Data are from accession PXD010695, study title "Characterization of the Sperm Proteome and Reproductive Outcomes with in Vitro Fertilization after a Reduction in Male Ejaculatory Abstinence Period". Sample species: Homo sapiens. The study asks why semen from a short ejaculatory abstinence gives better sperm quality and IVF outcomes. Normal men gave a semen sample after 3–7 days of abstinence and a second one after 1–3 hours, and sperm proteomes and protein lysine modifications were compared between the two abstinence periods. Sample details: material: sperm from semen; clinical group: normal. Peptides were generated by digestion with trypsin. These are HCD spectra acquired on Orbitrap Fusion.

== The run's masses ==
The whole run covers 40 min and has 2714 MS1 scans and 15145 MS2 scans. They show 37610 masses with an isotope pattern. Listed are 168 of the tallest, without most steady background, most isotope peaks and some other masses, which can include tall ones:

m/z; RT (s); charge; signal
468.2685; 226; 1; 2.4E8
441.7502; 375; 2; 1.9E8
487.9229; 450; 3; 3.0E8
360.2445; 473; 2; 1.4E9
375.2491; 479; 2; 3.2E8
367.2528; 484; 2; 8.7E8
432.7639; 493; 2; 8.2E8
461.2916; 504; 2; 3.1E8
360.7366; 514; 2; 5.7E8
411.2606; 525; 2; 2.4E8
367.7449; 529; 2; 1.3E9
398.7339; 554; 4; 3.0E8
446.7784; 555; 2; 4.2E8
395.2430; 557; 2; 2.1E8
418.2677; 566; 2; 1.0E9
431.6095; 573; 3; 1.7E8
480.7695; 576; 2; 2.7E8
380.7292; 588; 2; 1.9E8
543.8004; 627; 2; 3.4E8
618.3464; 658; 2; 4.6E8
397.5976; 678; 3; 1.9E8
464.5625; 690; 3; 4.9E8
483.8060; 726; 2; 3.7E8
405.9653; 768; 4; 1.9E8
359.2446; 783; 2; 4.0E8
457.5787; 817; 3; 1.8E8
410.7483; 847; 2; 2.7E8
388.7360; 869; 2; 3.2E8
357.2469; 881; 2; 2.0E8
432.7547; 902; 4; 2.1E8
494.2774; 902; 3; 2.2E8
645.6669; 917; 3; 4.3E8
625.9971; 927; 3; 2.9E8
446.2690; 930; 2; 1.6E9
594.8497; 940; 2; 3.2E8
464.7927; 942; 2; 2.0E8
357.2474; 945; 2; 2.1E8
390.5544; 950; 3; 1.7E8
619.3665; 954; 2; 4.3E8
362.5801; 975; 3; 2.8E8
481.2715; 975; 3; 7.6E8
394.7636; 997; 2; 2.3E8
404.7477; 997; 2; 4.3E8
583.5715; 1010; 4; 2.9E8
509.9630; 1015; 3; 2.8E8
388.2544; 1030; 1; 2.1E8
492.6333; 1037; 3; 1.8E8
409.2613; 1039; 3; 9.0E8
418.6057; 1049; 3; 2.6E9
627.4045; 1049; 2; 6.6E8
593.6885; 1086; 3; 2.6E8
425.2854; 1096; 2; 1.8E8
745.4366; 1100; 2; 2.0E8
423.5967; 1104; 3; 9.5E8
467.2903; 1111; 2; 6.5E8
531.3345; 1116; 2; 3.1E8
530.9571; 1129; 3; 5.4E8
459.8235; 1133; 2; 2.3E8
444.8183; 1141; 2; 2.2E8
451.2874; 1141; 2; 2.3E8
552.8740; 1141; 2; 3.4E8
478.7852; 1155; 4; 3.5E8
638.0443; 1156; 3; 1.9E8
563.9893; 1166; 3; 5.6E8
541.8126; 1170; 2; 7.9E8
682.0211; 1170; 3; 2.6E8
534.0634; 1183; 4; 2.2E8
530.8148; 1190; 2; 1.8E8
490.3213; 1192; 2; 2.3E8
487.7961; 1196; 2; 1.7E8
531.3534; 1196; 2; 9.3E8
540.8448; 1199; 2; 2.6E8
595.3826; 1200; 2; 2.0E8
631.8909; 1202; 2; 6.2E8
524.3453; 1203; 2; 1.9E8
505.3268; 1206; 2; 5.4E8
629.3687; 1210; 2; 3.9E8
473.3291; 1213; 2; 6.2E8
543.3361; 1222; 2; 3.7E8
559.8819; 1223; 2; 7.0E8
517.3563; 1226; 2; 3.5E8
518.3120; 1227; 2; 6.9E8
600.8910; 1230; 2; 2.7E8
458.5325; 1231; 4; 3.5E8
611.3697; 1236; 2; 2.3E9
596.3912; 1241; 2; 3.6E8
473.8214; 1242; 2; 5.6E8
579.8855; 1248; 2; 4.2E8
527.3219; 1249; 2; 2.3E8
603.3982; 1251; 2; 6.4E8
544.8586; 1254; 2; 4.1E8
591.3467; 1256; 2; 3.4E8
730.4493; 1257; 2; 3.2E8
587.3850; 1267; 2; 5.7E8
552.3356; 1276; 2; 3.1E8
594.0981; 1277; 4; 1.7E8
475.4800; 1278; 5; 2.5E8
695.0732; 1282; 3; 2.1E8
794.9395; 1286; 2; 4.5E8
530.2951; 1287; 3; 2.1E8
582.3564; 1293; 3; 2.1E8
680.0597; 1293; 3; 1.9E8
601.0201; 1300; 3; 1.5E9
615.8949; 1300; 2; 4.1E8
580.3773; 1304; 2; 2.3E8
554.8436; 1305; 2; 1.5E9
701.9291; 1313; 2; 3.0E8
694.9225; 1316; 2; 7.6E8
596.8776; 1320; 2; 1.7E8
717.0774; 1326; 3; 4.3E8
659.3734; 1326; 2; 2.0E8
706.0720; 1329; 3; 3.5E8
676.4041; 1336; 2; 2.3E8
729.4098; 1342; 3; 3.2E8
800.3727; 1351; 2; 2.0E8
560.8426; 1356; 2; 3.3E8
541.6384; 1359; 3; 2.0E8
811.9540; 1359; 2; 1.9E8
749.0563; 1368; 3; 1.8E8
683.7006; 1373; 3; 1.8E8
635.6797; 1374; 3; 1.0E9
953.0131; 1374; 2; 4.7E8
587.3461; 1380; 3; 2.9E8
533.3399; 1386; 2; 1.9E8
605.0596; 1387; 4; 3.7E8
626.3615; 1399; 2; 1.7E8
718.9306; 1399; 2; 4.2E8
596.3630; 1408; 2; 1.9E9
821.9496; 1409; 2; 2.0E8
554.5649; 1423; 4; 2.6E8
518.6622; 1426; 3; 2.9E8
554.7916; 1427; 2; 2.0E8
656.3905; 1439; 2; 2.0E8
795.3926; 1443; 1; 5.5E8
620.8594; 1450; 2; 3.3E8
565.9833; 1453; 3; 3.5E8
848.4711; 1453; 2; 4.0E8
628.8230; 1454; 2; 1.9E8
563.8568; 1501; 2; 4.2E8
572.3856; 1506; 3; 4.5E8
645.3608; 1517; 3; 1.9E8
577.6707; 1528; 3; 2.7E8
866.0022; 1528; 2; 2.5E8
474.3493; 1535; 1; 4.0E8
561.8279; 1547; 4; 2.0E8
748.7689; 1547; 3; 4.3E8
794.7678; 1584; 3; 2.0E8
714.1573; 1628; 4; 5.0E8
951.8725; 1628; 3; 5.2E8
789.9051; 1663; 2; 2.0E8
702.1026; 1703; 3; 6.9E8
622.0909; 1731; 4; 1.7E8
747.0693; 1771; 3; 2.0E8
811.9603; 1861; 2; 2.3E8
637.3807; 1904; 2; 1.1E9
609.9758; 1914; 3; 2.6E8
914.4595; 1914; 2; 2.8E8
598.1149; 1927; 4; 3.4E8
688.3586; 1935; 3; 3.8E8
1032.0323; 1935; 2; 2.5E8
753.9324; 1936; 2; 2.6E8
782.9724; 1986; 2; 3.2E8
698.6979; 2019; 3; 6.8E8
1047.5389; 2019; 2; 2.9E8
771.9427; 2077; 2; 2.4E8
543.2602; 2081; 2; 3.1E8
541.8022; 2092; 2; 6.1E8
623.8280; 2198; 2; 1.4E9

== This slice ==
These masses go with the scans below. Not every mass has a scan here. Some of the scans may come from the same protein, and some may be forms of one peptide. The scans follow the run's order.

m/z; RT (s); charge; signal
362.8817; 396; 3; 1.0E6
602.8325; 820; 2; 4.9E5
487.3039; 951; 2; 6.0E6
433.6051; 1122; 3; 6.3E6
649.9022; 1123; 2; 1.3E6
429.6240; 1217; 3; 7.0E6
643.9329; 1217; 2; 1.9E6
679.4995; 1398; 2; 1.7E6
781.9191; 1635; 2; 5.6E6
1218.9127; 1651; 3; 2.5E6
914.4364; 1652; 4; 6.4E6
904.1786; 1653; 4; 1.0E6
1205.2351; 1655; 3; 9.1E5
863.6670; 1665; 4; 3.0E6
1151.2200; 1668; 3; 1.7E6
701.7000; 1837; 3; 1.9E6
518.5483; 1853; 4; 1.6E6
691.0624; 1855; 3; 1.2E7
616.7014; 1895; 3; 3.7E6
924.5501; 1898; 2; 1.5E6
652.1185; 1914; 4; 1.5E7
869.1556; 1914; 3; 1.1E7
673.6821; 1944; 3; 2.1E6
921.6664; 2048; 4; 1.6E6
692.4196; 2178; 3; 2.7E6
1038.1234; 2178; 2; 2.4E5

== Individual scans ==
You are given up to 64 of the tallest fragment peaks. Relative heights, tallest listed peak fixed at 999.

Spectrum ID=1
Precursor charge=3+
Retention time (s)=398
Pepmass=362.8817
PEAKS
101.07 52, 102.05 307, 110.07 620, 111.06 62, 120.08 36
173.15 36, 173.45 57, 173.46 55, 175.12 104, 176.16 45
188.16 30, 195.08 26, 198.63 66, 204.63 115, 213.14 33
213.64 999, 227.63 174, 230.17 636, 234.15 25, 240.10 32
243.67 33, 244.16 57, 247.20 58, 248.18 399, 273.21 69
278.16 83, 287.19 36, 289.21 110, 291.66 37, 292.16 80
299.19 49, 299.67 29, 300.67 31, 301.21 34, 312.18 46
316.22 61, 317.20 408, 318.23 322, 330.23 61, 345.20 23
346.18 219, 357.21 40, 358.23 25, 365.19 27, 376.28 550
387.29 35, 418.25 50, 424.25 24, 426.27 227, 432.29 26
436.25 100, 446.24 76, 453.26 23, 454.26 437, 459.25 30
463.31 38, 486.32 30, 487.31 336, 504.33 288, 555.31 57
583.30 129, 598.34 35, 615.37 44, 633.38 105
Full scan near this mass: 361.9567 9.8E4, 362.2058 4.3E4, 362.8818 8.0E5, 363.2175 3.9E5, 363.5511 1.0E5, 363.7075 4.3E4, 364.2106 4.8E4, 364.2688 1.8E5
Best match: (+42.01)-NALLEQK(+229.16)
ID confidence: 70%
Source protein: Ankyrin repeat domain-containing protein 40 (ANKRD40, Q6AI12), if the peptide is right
Labelled peaks: 376.28 = y1, 504.33 = y2, 633.38 = y3, 454.26 = b4, 583.30 = b5, 486.32 = y2-H2O, 487.31 = y2-NH3, 244.16 = y2-NH3^2+, 615.37 = y3-H2O, 436.25 = b4-H2O, 357.21 = precursor-NH3^3+, 101.07 = imm(Q), 102.05 = imm(E), 230.17 = cleaved tag

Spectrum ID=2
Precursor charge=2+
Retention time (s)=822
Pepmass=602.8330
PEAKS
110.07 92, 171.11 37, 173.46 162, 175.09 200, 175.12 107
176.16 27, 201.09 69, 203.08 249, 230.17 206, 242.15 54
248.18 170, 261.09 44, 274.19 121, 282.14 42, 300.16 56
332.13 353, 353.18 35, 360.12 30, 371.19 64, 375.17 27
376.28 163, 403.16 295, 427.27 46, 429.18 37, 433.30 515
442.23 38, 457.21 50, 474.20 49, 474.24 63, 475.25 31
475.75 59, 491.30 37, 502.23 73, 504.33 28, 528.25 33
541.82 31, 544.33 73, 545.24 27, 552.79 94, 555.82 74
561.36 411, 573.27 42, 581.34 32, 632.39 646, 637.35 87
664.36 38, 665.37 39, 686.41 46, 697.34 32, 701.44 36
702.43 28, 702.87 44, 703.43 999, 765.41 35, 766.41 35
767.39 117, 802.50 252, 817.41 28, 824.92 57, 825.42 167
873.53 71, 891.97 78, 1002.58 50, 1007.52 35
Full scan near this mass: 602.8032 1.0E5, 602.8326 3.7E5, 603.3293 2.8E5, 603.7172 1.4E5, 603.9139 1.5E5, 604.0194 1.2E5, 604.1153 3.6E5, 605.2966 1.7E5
Best match: unassigned

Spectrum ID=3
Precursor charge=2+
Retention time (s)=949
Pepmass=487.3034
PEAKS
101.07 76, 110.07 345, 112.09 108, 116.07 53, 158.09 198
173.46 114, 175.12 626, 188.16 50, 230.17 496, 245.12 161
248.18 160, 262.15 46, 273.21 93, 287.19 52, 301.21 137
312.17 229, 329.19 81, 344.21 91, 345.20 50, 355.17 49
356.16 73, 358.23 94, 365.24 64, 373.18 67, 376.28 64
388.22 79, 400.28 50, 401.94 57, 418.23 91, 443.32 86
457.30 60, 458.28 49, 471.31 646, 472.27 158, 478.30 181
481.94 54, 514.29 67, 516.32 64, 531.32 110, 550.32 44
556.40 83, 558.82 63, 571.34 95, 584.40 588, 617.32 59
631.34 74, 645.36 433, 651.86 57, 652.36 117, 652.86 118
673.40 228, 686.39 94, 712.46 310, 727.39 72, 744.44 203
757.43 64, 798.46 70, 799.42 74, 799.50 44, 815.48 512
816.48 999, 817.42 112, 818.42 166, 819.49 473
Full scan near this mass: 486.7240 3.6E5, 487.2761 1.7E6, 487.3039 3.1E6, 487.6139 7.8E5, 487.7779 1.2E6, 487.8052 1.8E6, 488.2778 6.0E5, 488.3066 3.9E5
Best match: (+229.16)-AGLLQSR
ID confidence: 90%
Next best: (+229.16)-AGLIQSR [10%]
Leucine and isoleucine cannot be told apart here.
Source protein: Protein transport protein Sec24B (SEC24B, O95487) (or a close relative)
Labelled peaks for the first candidate: 175.12 = y1, 262.15 = y2, 673.40 = y6, 301.21 = b1, 358.23 = b2, 471.31 = b3, 584.40 = b4, 712.46 = b5, 799.50 = b6, 158.09 = y1-NH3, 245.12 = y2-NH3, 373.18 = y3-NH3, 273.21 = a1, 443.32 = a3, 556.40 = a4, 478.30 = precursor-H2O^2+, 101.07 = imm(Q), 112.09 = imm(R-NH3), 230.17 = cleaved tag

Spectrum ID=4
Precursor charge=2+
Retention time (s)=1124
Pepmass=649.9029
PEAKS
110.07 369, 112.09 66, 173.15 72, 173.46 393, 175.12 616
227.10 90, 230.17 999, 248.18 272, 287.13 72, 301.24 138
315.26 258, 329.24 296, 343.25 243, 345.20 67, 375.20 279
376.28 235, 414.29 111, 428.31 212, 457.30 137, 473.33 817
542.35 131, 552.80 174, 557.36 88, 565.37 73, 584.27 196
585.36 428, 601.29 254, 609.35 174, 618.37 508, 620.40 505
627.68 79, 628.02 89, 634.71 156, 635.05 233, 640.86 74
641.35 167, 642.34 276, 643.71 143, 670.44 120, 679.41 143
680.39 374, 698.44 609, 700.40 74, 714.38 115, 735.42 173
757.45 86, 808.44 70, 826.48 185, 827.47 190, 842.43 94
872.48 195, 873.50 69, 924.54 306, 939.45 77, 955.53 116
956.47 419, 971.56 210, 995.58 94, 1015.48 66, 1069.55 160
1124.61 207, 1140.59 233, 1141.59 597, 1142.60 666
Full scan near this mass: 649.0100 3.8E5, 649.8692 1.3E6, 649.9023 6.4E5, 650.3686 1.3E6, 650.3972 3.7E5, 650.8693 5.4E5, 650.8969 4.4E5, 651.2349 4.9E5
Best match: (+229.16)-LAQHFPK(+229.16)
ID confidence: 98%
Source protein: Serine/threonine-protein kinase TBK1 (TBK1, Q9UHD2)
Labelled peaks: 376.28 = y1, 473.33 = y2, 620.40 = y3, 757.45 = y4, 343.25 = b1, 414.29 = b2, 542.35 = b3, 679.41 = b4, 826.48 = b5, 315.26 = a1, 110.07 = imm(H), 230.17 = cleaved tag
Likely also present: (+229.16)-INQLPEAER (2+, m/z 649.87): 175.12 = y1, 375.20 = y3, 457.30 = b2, 585.36 = b3, 601.29 = y5, 698.44 = b4, 714.38 = y6, 842.43 = y7, 924.54 = b6, 995.58 = b7, 1124.61 = b8

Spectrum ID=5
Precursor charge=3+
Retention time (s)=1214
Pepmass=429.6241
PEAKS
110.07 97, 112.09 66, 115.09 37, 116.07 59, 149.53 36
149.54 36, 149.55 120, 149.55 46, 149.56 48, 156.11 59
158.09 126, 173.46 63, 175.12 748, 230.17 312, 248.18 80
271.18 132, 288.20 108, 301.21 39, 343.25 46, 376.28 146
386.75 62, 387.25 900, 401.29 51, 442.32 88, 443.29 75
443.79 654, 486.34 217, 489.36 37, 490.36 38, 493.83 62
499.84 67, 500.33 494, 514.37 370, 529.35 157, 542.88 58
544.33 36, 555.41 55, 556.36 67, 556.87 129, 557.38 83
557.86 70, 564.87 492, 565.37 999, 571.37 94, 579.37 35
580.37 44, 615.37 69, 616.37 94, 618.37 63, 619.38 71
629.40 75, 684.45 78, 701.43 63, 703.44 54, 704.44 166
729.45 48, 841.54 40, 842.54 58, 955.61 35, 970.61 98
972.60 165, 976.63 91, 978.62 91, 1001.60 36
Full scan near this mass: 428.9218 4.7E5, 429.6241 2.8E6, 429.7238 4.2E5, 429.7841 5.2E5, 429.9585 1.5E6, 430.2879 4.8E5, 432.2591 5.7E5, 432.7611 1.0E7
Best match: (+229.16)-AK(+229.16)DLILR
ID confidence: 99%
Source protein: Serine/threonine-protein kinase 38 (STK38, Q15208) (or a close relative)
Labelled peaks: 175.12 = y1, 288.20 = y2, 401.29 = y3, 514.37 = y4, 629.40 = y5, 493.83 = y6^2+, 301.21 = b1, 387.25 = b3^2+, 443.79 = b4^2+, 500.33 = b5^2+, 158.09 = y1-NH3, 271.18 = y2-NH3, 112.09 = imm(R-NH3), 230.17 = cleaved tag

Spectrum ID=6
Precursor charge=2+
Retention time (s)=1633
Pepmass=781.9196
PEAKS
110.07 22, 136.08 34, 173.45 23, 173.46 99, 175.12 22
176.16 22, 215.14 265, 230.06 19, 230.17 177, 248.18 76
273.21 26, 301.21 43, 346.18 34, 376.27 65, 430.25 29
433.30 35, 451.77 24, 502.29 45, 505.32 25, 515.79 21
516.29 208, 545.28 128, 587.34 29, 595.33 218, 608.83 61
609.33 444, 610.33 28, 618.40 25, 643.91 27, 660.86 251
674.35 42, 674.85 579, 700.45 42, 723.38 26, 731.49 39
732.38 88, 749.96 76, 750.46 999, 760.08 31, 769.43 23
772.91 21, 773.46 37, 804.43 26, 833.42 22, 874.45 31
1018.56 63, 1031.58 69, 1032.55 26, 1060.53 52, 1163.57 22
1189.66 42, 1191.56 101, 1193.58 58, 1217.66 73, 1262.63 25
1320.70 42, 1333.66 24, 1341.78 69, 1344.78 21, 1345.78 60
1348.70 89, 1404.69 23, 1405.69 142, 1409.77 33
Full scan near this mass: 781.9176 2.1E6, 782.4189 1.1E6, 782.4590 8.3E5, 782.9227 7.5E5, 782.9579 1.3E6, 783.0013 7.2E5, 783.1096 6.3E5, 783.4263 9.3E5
Best match: (+229.16)-AEDK(+229.16)EWMPV
ID confidence: 99%
Source protein: Small ribosomal subunit protein uS5 (RPS2, P15880)
Labelled peaks: 215.14 = y2, 346.18 = y3, 1018.56 = y6, 1262.63 = y8, 301.21 = b1, 430.25 = b2, 545.28 = b3, 451.77 = b4^2+, 1031.58 = b5, 516.29 = b5^2+, 1217.66 = b6, 609.33 = b6^2+, 1348.70 = b7, 674.85 = b7^2+, 723.38 = b8^2+, 273.21 = a1, 1189.66 = a6, 1320.70 = a7, 772.91 = precursor-H2O^2+, 804.43 = int. K(+229.16)EWM, 230.17 = cleaved tag

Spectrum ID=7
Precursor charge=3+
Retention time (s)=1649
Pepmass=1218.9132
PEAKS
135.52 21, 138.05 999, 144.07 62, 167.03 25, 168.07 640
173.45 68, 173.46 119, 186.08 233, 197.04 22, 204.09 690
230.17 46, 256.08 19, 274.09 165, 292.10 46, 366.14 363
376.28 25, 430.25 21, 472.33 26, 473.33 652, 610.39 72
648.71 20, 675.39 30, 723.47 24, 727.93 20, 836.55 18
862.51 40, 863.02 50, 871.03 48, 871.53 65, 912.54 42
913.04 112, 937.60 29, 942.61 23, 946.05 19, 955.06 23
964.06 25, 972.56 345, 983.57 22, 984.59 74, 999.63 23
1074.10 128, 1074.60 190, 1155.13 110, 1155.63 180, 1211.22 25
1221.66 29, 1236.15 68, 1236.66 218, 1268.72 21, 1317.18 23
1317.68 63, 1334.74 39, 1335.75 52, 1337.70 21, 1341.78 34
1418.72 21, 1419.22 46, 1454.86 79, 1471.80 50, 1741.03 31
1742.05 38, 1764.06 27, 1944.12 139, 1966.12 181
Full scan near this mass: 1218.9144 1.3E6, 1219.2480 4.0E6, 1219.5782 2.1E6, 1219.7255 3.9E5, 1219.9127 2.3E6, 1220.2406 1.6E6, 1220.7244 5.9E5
Best match: (+229.16)-AEFN(+1913.68)ITLIHPK(+229.16)
ID confidence: 90%
Source protein: Aminopeptidase N (ANPEP, P15144)
Labelled peaks: 376.28 = y1, 473.33 = y2, 610.39 = y3, 723.47 = y4, 836.55 = y5, 937.60 = y6, 430.25 = b2, 1268.72 = b9, 138.05 = ox HexNAc fragment, 144.07 = ox HexNAc fragment, 168.07 = ox HexNAc-2H2O, 186.08 = ox HexNAc-H2O, 204.09 = ox HexNAc, 274.09 = ox NeuAc-H2O, 292.10 = ox NeuAc, 366.14 = ox HexHexNAc, 648.71 = Y1^3+, 871.03 = Y0^2+, 972.56 = Y1^2+, 1074.10 = Y2^2+, 1155.13 = Y3^2+, 1236.15 = Y4^2+, 1317.18 = Y5^2+, 1741.03 = Y0, 1944.12 = Y1, 230.17 = cleaved tag, 871.53 = Y0^2+ isotope, 1074.60 = Y2^2+ isotope, 1155.63 = Y3^2+ isotope, 1317.68 = Y5^2+ isotope, 1742.05 = Y0 isotope

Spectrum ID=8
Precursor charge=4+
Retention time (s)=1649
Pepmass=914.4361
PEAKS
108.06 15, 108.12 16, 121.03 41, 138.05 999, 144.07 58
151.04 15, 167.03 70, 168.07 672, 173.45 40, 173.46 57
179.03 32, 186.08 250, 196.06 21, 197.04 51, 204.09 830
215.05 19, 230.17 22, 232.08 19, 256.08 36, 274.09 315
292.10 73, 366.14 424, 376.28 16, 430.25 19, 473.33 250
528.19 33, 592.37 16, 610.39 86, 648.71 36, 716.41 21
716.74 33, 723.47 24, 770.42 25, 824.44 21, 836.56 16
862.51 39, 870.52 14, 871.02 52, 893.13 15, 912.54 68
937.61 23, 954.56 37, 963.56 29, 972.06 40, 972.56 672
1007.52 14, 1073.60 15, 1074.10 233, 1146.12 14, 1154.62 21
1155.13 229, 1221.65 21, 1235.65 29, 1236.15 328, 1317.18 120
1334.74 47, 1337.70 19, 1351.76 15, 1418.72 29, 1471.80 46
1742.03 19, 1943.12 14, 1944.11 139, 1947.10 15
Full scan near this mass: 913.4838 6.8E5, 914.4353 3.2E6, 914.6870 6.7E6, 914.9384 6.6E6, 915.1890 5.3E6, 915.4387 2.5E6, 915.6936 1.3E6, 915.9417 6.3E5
Best match: (+229.16)-AEFN(+1913.68)ITLIHPK(+229.16)
ID confidence: 90%
Source protein: Aminopeptidase N (ANPEP, P15144)
Labelled peaks: 376.28 = y1, 473.33 = y2, 610.39 = y3, 723.47 = y4, 836.56 = y5, 937.61 = y6, 430.25 = b2, 592.37 = y3-H2O, 138.05 = ox HexNAc fragment, 144.07 = ox HexNAc fragment, 168.07 = ox HexNAc-2H2O, 186.08 = ox HexNAc-H2O, 204.09 = ox HexNAc, 274.09 = ox NeuAc-H2O, 292.10 = ox NeuAc, 366.14 = ox HexHexNAc, 528.19 = ox Hex2HexNAc, 648.71 = Y1^3+, 716.41 = Y2^3+, 770.42 = Y3^3+, 824.44 = Y4^3+, 871.02 = Y0^2+, 972.56 = Y1^2+, 1074.10 = Y2^2+, 1155.13 = Y3^2+, 1236.15 = Y4^2+, 1317.18 = Y5^2+, 1944.11 = Y1, 230.17 = cleaved tag, 716.74 = Y2^3+ isotope

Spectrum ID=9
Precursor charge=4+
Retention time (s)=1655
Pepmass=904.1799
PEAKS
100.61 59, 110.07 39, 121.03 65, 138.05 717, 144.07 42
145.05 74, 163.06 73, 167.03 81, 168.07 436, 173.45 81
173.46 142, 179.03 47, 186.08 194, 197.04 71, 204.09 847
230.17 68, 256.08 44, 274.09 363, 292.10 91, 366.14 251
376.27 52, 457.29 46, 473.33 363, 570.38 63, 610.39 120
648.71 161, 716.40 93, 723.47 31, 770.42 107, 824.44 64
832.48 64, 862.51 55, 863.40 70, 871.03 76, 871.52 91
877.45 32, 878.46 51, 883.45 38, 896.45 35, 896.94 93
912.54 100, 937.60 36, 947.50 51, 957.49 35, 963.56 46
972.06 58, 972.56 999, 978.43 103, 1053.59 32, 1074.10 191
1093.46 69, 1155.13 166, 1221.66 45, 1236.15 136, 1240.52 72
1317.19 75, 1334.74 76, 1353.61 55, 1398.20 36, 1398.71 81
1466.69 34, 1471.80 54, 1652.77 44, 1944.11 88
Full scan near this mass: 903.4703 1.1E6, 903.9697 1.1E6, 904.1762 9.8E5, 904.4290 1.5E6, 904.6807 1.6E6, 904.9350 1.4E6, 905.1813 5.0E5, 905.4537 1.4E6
Best match: (+229.16)-AEFN(+1872.65)ITLIHPK(+229.16)
ID confidence: 90%
Source protein: Aminopeptidase N (ANPEP, P15144)
Labelled peaks: 376.27 = y1, 473.33 = y2, 610.39 = y3, 723.47 = y4, 937.60 = y6, 138.05 = ox HexNAc fragment, 144.07 = ox HexNAc fragment, 168.07 = ox HexNAc-2H2O, 186.08 = ox HexNAc-H2O, 204.09 = ox HexNAc, 274.09 = ox NeuAc-H2O, 292.10 = ox NeuAc, 366.14 = ox HexHexNAc, 648.71 = Y1^3+, 716.40 = Y2^3+, 770.42 = Y3^3+, 824.44 = Y4^3+, 871.03 = Y0^2+, 878.46 = Y5^3+, 972.56 = Y1^2+, 1074.10 = Y2^2+, 1155.13 = Y3^2+, 1236.15 = Y4^2+, 1317.19 = Y5^2+, 1944.11 = Y1, 110.07 = imm(H), 230.17 = cleaved tag, 871.52 = Y0^2+ isotope

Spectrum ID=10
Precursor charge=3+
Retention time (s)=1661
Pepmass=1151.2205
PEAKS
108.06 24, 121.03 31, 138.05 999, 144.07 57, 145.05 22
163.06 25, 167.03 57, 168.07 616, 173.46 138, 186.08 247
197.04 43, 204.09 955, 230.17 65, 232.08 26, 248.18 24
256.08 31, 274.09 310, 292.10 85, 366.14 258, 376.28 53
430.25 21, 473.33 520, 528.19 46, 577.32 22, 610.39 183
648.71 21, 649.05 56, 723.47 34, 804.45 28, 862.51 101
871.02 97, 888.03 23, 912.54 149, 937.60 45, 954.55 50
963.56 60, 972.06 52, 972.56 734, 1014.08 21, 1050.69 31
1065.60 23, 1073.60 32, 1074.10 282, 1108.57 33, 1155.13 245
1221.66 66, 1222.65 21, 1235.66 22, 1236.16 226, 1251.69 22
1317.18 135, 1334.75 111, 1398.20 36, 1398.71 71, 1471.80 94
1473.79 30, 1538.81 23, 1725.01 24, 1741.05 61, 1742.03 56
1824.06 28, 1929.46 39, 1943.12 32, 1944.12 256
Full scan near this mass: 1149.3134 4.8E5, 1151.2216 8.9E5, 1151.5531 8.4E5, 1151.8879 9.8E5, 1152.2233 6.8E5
Best match: (+229.16)-AEFN(+1710.60)ITLIHPK(+229.16)
ID confidence: 90%
Source protein: Aminopeptidase N (ANPEP, P15144)
Labelled peaks: 376.28 = y1, 473.33 = y2, 610.39 = y3, 723.47 = y4, 937.60 = y6, 1050.69 = y7, 430.25 = b2, 577.32 = b3, 804.45 = b5, 1251.69 = b9-NH3, 138.05 = ox HexNAc fragment, 144.07 = ox HexNAc fragment, 168.07 = ox HexNAc-2H2O, 186.08 = ox HexNAc-H2O, 204.09 = ox HexNAc, 274.09 = ox NeuAc-H2O, 292.10 = ox NeuAc, 366.14 = ox HexHexNAc, 528.19 = ox Hex2HexNAc, 648.71 = Y1^3+, 871.02 = Y0^2+, 972.56 = Y1^2+, 1074.10 = Y2^2+, 1155.13 = Y3^2+, 1236.16 = Y4^2+, 1317.18 = Y5^2+, 1741.05 = Y0, 1944.12 = Y1, 230.17 = cleaved tag

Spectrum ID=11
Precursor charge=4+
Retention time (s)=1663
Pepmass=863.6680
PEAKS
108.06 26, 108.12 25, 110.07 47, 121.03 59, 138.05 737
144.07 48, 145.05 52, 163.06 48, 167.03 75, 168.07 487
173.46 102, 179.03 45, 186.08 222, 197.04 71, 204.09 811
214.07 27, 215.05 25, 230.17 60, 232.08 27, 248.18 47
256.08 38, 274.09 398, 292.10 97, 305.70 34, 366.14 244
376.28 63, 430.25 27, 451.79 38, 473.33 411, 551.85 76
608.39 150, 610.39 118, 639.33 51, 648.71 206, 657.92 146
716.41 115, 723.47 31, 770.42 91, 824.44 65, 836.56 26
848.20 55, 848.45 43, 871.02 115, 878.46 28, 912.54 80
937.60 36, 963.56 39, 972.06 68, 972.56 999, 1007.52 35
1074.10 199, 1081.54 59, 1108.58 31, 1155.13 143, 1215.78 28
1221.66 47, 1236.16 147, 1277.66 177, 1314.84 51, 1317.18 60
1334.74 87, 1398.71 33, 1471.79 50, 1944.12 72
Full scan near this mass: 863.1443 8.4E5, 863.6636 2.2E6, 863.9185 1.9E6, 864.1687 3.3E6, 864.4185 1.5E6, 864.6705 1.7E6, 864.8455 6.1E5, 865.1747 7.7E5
Best match: (+229.16)-AEFN(+1710.60)ITLIHPK(+229.16)
ID confidence: 90%
Source protein: Aminopeptidase N (ANPEP, P15144)
Labelled peaks: 376.28 = y1, 473.33 = y2, 610.39 = y3, 305.70 = y3^2+, 723.47 = y4, 836.56 = y5, 937.60 = y6, 430.25 = b2, 138.05 = ox HexNAc fragment, 144.07 = ox HexNAc fragment, 168.07 = ox HexNAc-2H2O, 186.08 = ox HexNAc-H2O, 204.09 = ox HexNAc, 274.09 = ox NeuAc-H2O, 292.10 = ox NeuAc, 366.14 = ox HexHexNAc, 648.71 = Y1^3+, 716.41 = Y2^3+, 770.42 = Y3^3+, 824.44 = Y4^3+, 871.02 = Y0^2+, 878.46 = Y5^3+, 972.56 = Y1^2+, 1074.10 = Y2^2+, 1155.13 = Y3^2+, 1236.16 = Y4^2+, 1317.18 = Y5^2+, 1944.12 = Y1, 110.07 = imm(H), 230.17 = cleaved tag

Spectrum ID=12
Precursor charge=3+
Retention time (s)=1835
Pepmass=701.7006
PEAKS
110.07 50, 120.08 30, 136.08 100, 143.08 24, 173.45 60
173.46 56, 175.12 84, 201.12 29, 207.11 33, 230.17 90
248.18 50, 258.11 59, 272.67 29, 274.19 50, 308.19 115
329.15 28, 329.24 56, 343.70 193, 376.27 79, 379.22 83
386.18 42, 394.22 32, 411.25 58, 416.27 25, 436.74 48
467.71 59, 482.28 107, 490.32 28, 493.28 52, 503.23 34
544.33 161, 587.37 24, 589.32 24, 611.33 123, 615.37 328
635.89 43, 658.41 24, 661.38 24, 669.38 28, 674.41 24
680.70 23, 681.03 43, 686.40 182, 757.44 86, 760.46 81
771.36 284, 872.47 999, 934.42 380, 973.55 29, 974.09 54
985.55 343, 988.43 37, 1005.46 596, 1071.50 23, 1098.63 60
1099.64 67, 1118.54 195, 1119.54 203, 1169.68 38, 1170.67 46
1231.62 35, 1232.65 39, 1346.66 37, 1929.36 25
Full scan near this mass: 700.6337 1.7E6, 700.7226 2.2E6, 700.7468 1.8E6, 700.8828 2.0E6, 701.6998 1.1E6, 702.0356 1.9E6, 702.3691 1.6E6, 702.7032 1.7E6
Best match: (+229.16)-VSQAAADLLAYC(+57.02)EAHVR
ID confidence: 99%
Source protein: Guanine nucleotide-binding protein G(I)/G(S)/G(O) subunit gamma-4 (GNG4, P50150)
Labelled peaks: 175.12 = y1, 274.19 = y2, 411.25 = y3, 482.28 = y4, 611.33 = y5, 771.36 = y6, 386.18 = y6^2+, 934.42 = y7, 467.71 = y7^2+, 1005.46 = y8, 503.23 = y8^2+, 1118.54 = y9, 1231.62 = y10, 1346.66 = y11, 329.24 = b1, 416.27 = b2, 544.33 = b3, 615.37 = b4, 686.40 = b5, 757.44 = b6, 872.47 = b7, 985.55 = b8, 1098.63 = b9, 1169.68 = b10, 394.22 = y3-NH3, 988.43 = y8-NH3, 669.38 = b5-NH3, 587.37 = a4, 658.41 = a5, 143.08 = int. AA, 258.11 = int. AAD, 329.15 = int. AAAD, 110.07 = imm(H), 136.08 = imm(Y), 230.17 = cleaved tag, 1099.64 = b9 isotope, 1119.54 = y9 isotope, 1170.67 = b10 isotope

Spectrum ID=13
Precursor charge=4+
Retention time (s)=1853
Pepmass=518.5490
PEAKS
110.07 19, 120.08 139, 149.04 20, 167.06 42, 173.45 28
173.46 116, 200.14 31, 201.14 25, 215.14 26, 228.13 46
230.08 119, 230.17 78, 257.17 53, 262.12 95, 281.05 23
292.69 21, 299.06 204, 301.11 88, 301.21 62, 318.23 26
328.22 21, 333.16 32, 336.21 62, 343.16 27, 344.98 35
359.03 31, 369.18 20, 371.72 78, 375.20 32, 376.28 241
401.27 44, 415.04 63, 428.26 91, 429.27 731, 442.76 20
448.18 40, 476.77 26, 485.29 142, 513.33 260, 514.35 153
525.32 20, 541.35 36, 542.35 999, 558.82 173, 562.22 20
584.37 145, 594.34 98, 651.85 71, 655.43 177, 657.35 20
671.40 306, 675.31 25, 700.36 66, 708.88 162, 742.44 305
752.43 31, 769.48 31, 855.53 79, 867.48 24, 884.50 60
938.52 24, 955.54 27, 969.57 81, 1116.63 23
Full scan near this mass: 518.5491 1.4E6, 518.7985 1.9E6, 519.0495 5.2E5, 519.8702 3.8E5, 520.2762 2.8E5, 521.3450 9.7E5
Best match: (+229.16)-AQIINDAFNLASAHK(+229.16)
ID confidence: 99%
Source protein: Aminopeptidase N (ANPEP, P15144)
Labelled peaks: 376.28 = y1, 513.33 = y2, 257.17 = y2^2+, 584.37 = y3, 292.69 = y3^2+, 671.40 = y4, 336.21 = y4^2+, 742.44 = y5, 371.72 = y5^2+, 855.53 = y6, 428.26 = y6^2+, 969.57 = y7, 485.29 = y7^2+, 1116.63 = y8, 558.82 = y8^2+, 594.34 = y9^2+, 651.85 = y10^2+, 708.88 = y11^2+, 301.21 = b1, 429.27 = b2, 542.35 = b3, 655.43 = b4, 769.48 = b5, 884.50 = b6, 955.54 = b7, 476.77 = y7-NH3^2+, 700.36 = y11-NH3^2+, 525.32 = b3-NH3, 867.48 = b6-NH3, 938.52 = b7-NH3, 401.27 = a2, 514.35 = a3, 200.14 = int. IN-CO, 228.13 = int. IN, 230.08 = int. ND, 262.12 = int. FN, 301.11 = int. NDA, 333.16 = int. AFN, 343.16 = int. IND, 375.20 = int. FNL, 448.18 = int. NDAF, 110.07 = imm(H), 120.08 = imm(F), 230.17 = cleaved tag

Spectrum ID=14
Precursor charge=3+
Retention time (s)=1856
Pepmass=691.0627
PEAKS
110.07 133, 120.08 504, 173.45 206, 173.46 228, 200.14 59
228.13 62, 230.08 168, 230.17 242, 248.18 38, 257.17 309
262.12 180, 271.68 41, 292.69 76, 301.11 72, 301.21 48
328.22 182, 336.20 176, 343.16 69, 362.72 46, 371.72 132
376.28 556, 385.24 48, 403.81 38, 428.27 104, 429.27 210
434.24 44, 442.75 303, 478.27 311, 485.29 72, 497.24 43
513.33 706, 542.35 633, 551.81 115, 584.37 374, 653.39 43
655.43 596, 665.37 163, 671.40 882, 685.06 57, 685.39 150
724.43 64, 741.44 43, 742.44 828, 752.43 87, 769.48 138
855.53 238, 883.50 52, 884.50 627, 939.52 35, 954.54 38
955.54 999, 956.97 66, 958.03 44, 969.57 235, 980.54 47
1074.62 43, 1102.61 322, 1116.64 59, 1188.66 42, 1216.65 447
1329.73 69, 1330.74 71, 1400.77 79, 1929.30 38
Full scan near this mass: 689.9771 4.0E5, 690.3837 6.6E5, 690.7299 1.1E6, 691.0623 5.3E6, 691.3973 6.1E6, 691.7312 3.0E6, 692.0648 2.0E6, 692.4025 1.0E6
Same neutral mass as scan 13, in a different charge state and at about the same time. Recurring here: that scan's y4^2+, y5, y5^2+, y6, y6^2+, y7, y7^2+ and y8.
Best match: (+229.16)-AQIINDAFNLASAHK(+229.16)
ID confidence: 99%
Source protein: Aminopeptidase N (ANPEP, P15144)
Labelled peaks: 376.28 = y1, 513.33 = y2, 257.17 = y2^2+, 584.37 = y3, 292.69 = y3^2+, 671.40 = y4, 336.20 = y4^2+, 742.44 = y5, 371.72 = y5^2+, 855.53 = y6, 428.27 = y6^2+, 969.57 = y7, 485.29 = y7^2+, 1116.64 = y8, 301.21 = b1, 429.27 = b2, 542.35 = b3, 655.43 = b4, 769.48 = b5, 884.50 = b6, 955.54 = b7, 1102.61 = b8, 1216.65 = b9, 1329.73 = b10, 1400.77 = b11, 653.39 = y4-H2O, 724.43 = y5-H2O, 362.72 = y5-H2O^2+, 1188.66 = a9, 685.06 = precursor-H2O^3+, 685.39 = precursor-NH3^3+, 200.14 = int. IN-CO, 228.13 = int. IN, 230.08 = int. ND, 262.12 = int. FN, 301.11 = int. NDA, 343.16 = int. IND, 110.07 = imm(H), 120.08 = imm(F), 230.17 = cleaved tag, 1330.74 = b10 isotope

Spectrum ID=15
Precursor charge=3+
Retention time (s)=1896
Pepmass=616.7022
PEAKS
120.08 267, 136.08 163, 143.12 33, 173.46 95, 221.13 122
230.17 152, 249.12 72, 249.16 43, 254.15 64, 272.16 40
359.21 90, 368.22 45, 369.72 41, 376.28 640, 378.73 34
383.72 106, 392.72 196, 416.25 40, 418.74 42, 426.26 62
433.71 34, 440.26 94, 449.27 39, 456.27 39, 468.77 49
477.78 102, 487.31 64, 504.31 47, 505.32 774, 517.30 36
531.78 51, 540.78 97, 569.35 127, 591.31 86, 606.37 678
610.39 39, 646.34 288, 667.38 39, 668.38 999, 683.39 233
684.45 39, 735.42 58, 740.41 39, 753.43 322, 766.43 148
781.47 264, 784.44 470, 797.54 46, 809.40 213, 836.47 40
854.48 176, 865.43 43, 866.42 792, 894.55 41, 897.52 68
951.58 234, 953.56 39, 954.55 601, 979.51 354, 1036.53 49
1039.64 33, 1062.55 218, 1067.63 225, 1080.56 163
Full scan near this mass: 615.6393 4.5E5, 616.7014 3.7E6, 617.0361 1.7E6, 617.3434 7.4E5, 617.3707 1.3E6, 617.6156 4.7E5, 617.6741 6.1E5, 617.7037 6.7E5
Best match: (+229.16)-EPLNTIGLIYEK(+229.16)
ID confidence: 99%
Source protein: Serine/threonine-protein kinase TBK1 (TBK1, Q9UHD2)
Labelled peaks: 376.28 = y1, 505.32 = y2, 668.38 = y3, 781.47 = y4, 894.55 = y5, 359.21 = b1, 456.27 = b2, 569.35 = b3, 683.39 = b4, 784.44 = b5, 897.52 = b6, 954.55 = b7, 1067.63 = b8, 487.31 = y2-H2O, 766.43 = b5-H2O, 1039.64 = a8, 254.15 = int. TIG-H2O, 272.16 = int. TIG, 136.08 = imm(Y), 230.17 = cleaved tag

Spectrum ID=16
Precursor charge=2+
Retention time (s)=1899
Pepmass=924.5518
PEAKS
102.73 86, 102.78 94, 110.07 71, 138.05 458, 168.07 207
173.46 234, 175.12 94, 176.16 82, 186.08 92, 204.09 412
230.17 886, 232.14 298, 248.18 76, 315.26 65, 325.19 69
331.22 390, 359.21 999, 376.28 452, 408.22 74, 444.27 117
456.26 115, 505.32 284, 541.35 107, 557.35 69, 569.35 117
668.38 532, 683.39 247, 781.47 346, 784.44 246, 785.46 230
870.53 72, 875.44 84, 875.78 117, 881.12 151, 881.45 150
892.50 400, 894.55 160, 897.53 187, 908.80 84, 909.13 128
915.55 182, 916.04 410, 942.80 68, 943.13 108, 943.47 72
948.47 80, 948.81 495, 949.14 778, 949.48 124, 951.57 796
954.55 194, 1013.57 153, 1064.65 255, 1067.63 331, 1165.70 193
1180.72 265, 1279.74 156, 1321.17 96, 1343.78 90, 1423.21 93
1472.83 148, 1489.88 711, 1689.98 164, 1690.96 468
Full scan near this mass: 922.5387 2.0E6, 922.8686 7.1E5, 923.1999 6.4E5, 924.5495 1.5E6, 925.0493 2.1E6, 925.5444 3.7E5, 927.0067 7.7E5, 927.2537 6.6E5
Same neutral mass as scan 15, at another charge and at about the same time. The peaks in common include scan 15's b6, b7, b8, y1, y2, y3, y4 and y5.
Best match: (+229.16)-EPLNTIGLIYEK(+229.16)
ID confidence: 99%
Source protein: Serine/threonine-protein kinase TBK1 (TBK1, Q9UHD2)
Labelled peaks: 376.28 = y1, 505.32 = y2, 668.38 = y3, 781.47 = y4, 894.55 = y5, 951.57 = y6, 1064.65 = y7, 1165.70 = y8, 1279.74 = y9, 1489.88 = y11, 359.21 = b1, 456.26 = b2, 569.35 = b3, 683.39 = b4, 784.44 = b5, 897.53 = b6, 954.55 = b7, 1067.63 = b8, 1180.72 = b9, 1343.78 = b10, 1472.83 = b11, 331.22 = a1, 541.35 = a3, 915.55 = precursor-H2O^2+, 916.04 = precursor-NH3^2+, 325.19 = int. PLN, 230.17 = cleaved tag

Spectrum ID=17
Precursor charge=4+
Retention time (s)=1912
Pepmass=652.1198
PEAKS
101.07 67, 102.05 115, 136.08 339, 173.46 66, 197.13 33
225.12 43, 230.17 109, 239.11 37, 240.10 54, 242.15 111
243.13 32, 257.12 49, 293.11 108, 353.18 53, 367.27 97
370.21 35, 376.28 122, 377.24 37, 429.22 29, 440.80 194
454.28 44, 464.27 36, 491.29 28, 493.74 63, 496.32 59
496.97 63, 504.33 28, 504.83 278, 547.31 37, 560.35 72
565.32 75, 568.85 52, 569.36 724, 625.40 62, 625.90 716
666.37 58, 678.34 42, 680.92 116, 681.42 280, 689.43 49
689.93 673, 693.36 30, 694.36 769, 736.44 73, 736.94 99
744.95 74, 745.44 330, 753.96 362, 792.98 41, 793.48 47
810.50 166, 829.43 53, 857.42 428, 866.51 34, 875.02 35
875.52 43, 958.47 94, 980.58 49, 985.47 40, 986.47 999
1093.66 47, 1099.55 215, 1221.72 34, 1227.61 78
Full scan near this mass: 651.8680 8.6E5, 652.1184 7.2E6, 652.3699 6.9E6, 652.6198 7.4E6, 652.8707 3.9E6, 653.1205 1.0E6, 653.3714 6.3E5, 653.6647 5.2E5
Best match: (+229.16)-FSTEYELQQLEQFK(+229.16)K(+229.16)
ID confidence: 99%
Source protein: Aminopeptidase N (ANPEP, P15144)
Labelled peaks: 376.28 = y1, 367.27 = y2^2+, 440.80 = y3^2+, 504.83 = y4^2+, 569.36 = y5^2+, 625.90 = y6^2+, 689.93 = y7^2+, 753.96 = y8^2+, 810.50 = y9^2+, 875.02 = y10^2+, 377.24 = b1, 464.27 = b2, 565.32 = b3, 694.36 = b4, 857.42 = b5, 986.47 = b6, 1099.55 = b7, 1227.61 = b8, 496.32 = y4-NH3^2+, 560.35 = y5-H2O^2+, 680.92 = y7-H2O^2+, 681.42 = y7-NH3^2+, 744.95 = y8-H2O^2+, 745.44 = y8-NH3^2+, 866.51 = y10-NH3^2+, 547.31 = b3-H2O, 666.37 = a4, 829.43 = a5, 958.47 = a6, 225.12 = int. EL-H2O, 242.15 = int. LQ, 243.13 = int. EL, 257.12 = int. QQ, 293.11 = int. EY, 370.21 = int. LQQ, 101.07 = imm(Q), 102.05 = imm(E), 136.08 = imm(Y), 230.17 = cleaved tag, 875.52 = y10^2+ isotope

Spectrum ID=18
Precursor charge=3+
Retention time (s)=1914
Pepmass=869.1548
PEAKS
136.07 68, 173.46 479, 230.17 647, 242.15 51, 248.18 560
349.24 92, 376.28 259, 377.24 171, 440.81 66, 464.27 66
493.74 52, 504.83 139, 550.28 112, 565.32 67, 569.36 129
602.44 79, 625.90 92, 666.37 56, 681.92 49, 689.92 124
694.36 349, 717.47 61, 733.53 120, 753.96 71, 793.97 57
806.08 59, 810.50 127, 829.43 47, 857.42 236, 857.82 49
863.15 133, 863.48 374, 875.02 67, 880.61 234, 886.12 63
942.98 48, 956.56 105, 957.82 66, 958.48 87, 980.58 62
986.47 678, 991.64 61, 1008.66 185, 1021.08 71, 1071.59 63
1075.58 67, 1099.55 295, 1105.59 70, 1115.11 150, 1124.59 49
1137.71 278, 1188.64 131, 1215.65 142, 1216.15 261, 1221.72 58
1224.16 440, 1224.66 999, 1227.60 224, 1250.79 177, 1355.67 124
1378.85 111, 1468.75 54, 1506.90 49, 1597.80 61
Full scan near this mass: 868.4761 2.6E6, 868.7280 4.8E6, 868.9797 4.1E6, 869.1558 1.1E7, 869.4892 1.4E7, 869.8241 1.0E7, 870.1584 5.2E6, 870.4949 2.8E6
The same neutral mass as scan 17, in a different charge state and at about the same time. Recurring here: scan 17's y3^2+, y4^2+, y5^2+, y6^2+, y7^2+, y8^2+, y9^2+ and y10^2+.
Best match: (+229.16)-FSTEYELQQLEQFK(+229.16)K(+229.16)
ID confidence: 99%
Source protein: Aminopeptidase N (ANPEP, P15144)
Labelled peaks: 376.28 = y1, 733.53 = y2, 880.61 = y3, 440.81 = y3^2+, 1008.66 = y4, 504.83 = y4^2+, 1137.71 = y5, 569.36 = y5^2+, 1250.79 = y6, 625.90 = y6^2+, 1378.85 = y7, 689.92 = y7^2+, 1506.90 = y8, 753.96 = y8^2+, 810.50 = y9^2+, 875.02 = y10^2+, 956.56 = y11^2+, 1021.08 = y12^2+, 1071.59 = y13^2+, 1115.11 = y14^2+, 377.24 = b1, 464.27 = b2, 565.32 = b3, 694.36 = b4, 857.42 = b5, 986.47 = b6, 1099.55 = b7, 1227.60 = b8, 1355.67 = b9, 1468.75 = b10, 1597.80 = b11, 991.64 = y4-NH3, 349.24 = a1, 666.37 = a4, 829.43 = a5, 958.48 = a6, 863.15 = precursor-H2O^3+, 863.48 = precursor-NH3^3+, 242.15 = int. LQ, 136.07 = imm(Y), 230.17 = cleaved tag

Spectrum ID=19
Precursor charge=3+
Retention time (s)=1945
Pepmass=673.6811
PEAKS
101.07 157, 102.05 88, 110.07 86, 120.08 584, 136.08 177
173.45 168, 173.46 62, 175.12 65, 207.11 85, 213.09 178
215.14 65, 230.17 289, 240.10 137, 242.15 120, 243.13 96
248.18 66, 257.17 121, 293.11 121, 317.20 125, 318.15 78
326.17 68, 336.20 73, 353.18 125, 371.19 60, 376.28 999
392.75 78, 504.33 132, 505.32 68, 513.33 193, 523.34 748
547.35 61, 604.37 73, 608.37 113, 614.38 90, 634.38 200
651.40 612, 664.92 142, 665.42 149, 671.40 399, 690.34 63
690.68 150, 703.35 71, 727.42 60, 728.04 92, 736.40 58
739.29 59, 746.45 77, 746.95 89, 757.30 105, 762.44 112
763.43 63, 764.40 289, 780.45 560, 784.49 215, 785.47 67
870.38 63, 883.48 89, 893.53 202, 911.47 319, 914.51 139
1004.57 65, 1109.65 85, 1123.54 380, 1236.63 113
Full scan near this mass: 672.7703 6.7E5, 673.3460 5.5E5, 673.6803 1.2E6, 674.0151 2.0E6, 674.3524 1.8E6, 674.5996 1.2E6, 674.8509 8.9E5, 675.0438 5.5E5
Best match: FSTEYELQQLEQFK(+229.16)
ID confidence: 99%
Source protein: Aminopeptidase N (ANPEP, P15144)
Labelled peaks: 376.28 = y1, 523.34 = y2, 651.40 = y3, 780.45 = y4, 893.53 = y5, 757.30 = b6, 870.38 = b7, 634.38 = y3-NH3, 762.44 = y4-H2O, 1004.57 = y6-NH3, 318.15 = b3-H2O, 739.29 = b6-H2O, 207.11 = a2, 215.14 = int. EL-CO, 242.15 = int. LQ, 243.13 = int. EL, 293.11 = int. EY, 353.18 = int. ELQ-H2O, 371.19 = int. ELQ, 101.07 = imm(Q), 102.05 = imm(E), 120.08 = imm(F), 136.08 = imm(Y), 230.17 = cleaved tag

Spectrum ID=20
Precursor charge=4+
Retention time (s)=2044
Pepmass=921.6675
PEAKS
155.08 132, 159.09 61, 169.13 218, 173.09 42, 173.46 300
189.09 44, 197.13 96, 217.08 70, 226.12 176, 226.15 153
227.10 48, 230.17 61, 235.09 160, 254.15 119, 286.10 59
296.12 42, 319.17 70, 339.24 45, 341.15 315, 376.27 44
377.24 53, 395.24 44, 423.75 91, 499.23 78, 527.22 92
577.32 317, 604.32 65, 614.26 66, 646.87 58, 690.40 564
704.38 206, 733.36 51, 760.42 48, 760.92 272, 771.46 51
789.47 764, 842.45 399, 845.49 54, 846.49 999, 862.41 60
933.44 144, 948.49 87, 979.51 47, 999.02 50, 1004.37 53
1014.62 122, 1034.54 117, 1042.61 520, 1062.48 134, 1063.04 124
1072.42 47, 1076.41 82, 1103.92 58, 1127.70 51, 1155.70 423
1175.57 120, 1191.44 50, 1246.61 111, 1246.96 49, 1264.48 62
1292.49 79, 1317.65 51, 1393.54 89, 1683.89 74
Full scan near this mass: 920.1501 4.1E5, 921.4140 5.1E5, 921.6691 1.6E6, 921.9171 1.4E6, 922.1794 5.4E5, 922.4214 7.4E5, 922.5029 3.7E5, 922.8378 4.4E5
Best match: no reliable match

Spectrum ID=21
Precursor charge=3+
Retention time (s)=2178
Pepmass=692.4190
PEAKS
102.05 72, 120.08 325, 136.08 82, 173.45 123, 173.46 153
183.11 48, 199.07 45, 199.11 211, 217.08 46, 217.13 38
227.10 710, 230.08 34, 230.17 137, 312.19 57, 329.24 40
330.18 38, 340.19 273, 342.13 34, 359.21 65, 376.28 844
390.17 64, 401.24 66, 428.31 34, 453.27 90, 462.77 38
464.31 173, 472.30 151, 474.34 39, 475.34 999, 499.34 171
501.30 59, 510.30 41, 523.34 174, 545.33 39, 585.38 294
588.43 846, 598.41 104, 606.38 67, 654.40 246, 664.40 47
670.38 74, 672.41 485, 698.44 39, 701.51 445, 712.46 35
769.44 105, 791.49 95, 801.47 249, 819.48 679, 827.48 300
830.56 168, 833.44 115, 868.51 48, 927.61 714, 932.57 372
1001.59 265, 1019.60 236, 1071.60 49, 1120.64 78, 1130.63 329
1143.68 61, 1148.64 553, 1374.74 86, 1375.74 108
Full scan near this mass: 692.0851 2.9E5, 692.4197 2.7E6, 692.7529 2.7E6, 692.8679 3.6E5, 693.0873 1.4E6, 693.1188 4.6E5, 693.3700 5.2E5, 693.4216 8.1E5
Best match: (+229.16)-ELISFLSEPEILVK(+229.16)
ID confidence: 99%
Source protein: RAB7A-interacting MON1-CCZ1 complex subunit 1 (RIMOC1, A6NDU8)
Labelled peaks: 376.28 = y1, 475.34 = y2, 588.43 = y3, 701.51 = y4, 830.56 = y5, 927.61 = y6, 464.31 = y6^2+, 1143.68 = y8, 359.21 = b1, 472.30 = b2, 585.38 = b3, 672.41 = b4, 819.48 = b5, 932.57 = b6, 1019.60 = b7, 1148.64 = b8, 1374.74 = b10, 654.40 = b4-H2O, 801.47 = b5-H2O, 1001.59 = b7-H2O, 1130.63 = b8-H2O, 791.49 = a5, 1120.64 = a8, 199.07 = int. SE-H2O, 199.11 = int. EP-CO, 217.08 = int. SE, 227.10 = int. EP, 340.19 = int. PEI, 453.27 = int. PEIL, 102.05 = imm(E), 120.08 = imm(F), 230.17 = cleaved tag, 1375.74 = b10 isotope

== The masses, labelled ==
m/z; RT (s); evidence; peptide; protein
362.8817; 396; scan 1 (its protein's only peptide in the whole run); (+42.01)-NALLEQK(+229.16) (uncertain); ANKRD40, if the peptide is right (rests on one peptide)
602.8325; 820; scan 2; unknown; -
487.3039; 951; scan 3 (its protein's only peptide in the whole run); (+229.16)-AGLLQSR; SEC24B (or a close relative) (rests on one peptide)
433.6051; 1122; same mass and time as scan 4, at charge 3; (+229.16)-LAQHFPK(+229.16); TBK1
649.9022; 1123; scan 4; (+229.16)-LAQHFPK(+229.16); TBK1
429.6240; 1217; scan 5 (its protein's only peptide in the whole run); (+229.16)-AK(+229.16)DLILR; STK38 (or a close relative) (rests on one peptide)
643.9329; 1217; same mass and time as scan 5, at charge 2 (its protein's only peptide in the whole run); (+229.16)-AK(+229.16)DLILR; STK38 (or a close relative) (rests on one peptide)
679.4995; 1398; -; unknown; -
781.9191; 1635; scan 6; (+229.16)-AEDK(+229.16)EWMPV; RPS2
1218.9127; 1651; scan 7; (+229.16)-AEFN(+1913.68)ITLIHPK(+229.16); ANPEP
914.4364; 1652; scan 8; (+229.16)-AEFN(+1913.68)ITLIHPK(+229.16); ANPEP
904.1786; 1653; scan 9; (+229.16)-AEFN(+1872.65)ITLIHPK(+229.16); ANPEP
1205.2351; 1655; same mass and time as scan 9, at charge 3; (+229.16)-AEFN(+1872.65)ITLIHPK(+229.16); ANPEP
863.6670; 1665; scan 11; (+229.16)-AEFN(+1710.60)ITLIHPK(+229.16); ANPEP
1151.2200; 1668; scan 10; (+229.16)-AEFN(+1710.60)ITLIHPK(+229.16); ANPEP
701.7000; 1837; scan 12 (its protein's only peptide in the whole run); (+229.16)-VSQAAADLLAYC(+57.02)EAHVR; GNG4 (rests on one peptide)
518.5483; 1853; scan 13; (+229.16)-AQIINDAFNLASAHK(+229.16); ANPEP
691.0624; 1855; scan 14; (+229.16)-AQIINDAFNLASAHK(+229.16); ANPEP
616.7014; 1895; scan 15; (+229.16)-EPLNTIGLIYEK(+229.16); TBK1
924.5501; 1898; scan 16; (+229.16)-EPLNTIGLIYEK(+229.16); TBK1
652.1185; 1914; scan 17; (+229.16)-FSTEYELQQLEQFK(+229.16)K(+229.16); ANPEP
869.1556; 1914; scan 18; (+229.16)-FSTEYELQQLEQFK(+229.16)K(+229.16); ANPEP
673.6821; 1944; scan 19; FSTEYELQQLEQFK(+229.16); ANPEP
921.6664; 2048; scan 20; unknown; -
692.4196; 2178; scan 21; (+229.16)-ELISFLSEPEILVK(+229.16); RIMOC1
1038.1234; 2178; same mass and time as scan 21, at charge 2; (+229.16)-ELISFLSEPEILVK(+229.16); RIMOC1

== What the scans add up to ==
- Scans 4, 15 and 16: 2 peptides of Serine/threonine-protein kinase TBK1 (TBK1, Q9UHD2). These scans cover residues 366-372 and 385-396 of its 729 residues.
- Scans 7, 8, 9, 10, 11, 13, 14, 17, 18 and 19: 4 peptides of Aminopeptidase N (ANPEP, P15144). These scans cover residues 231-241, 659-673 and 909-923 of its 967 residues.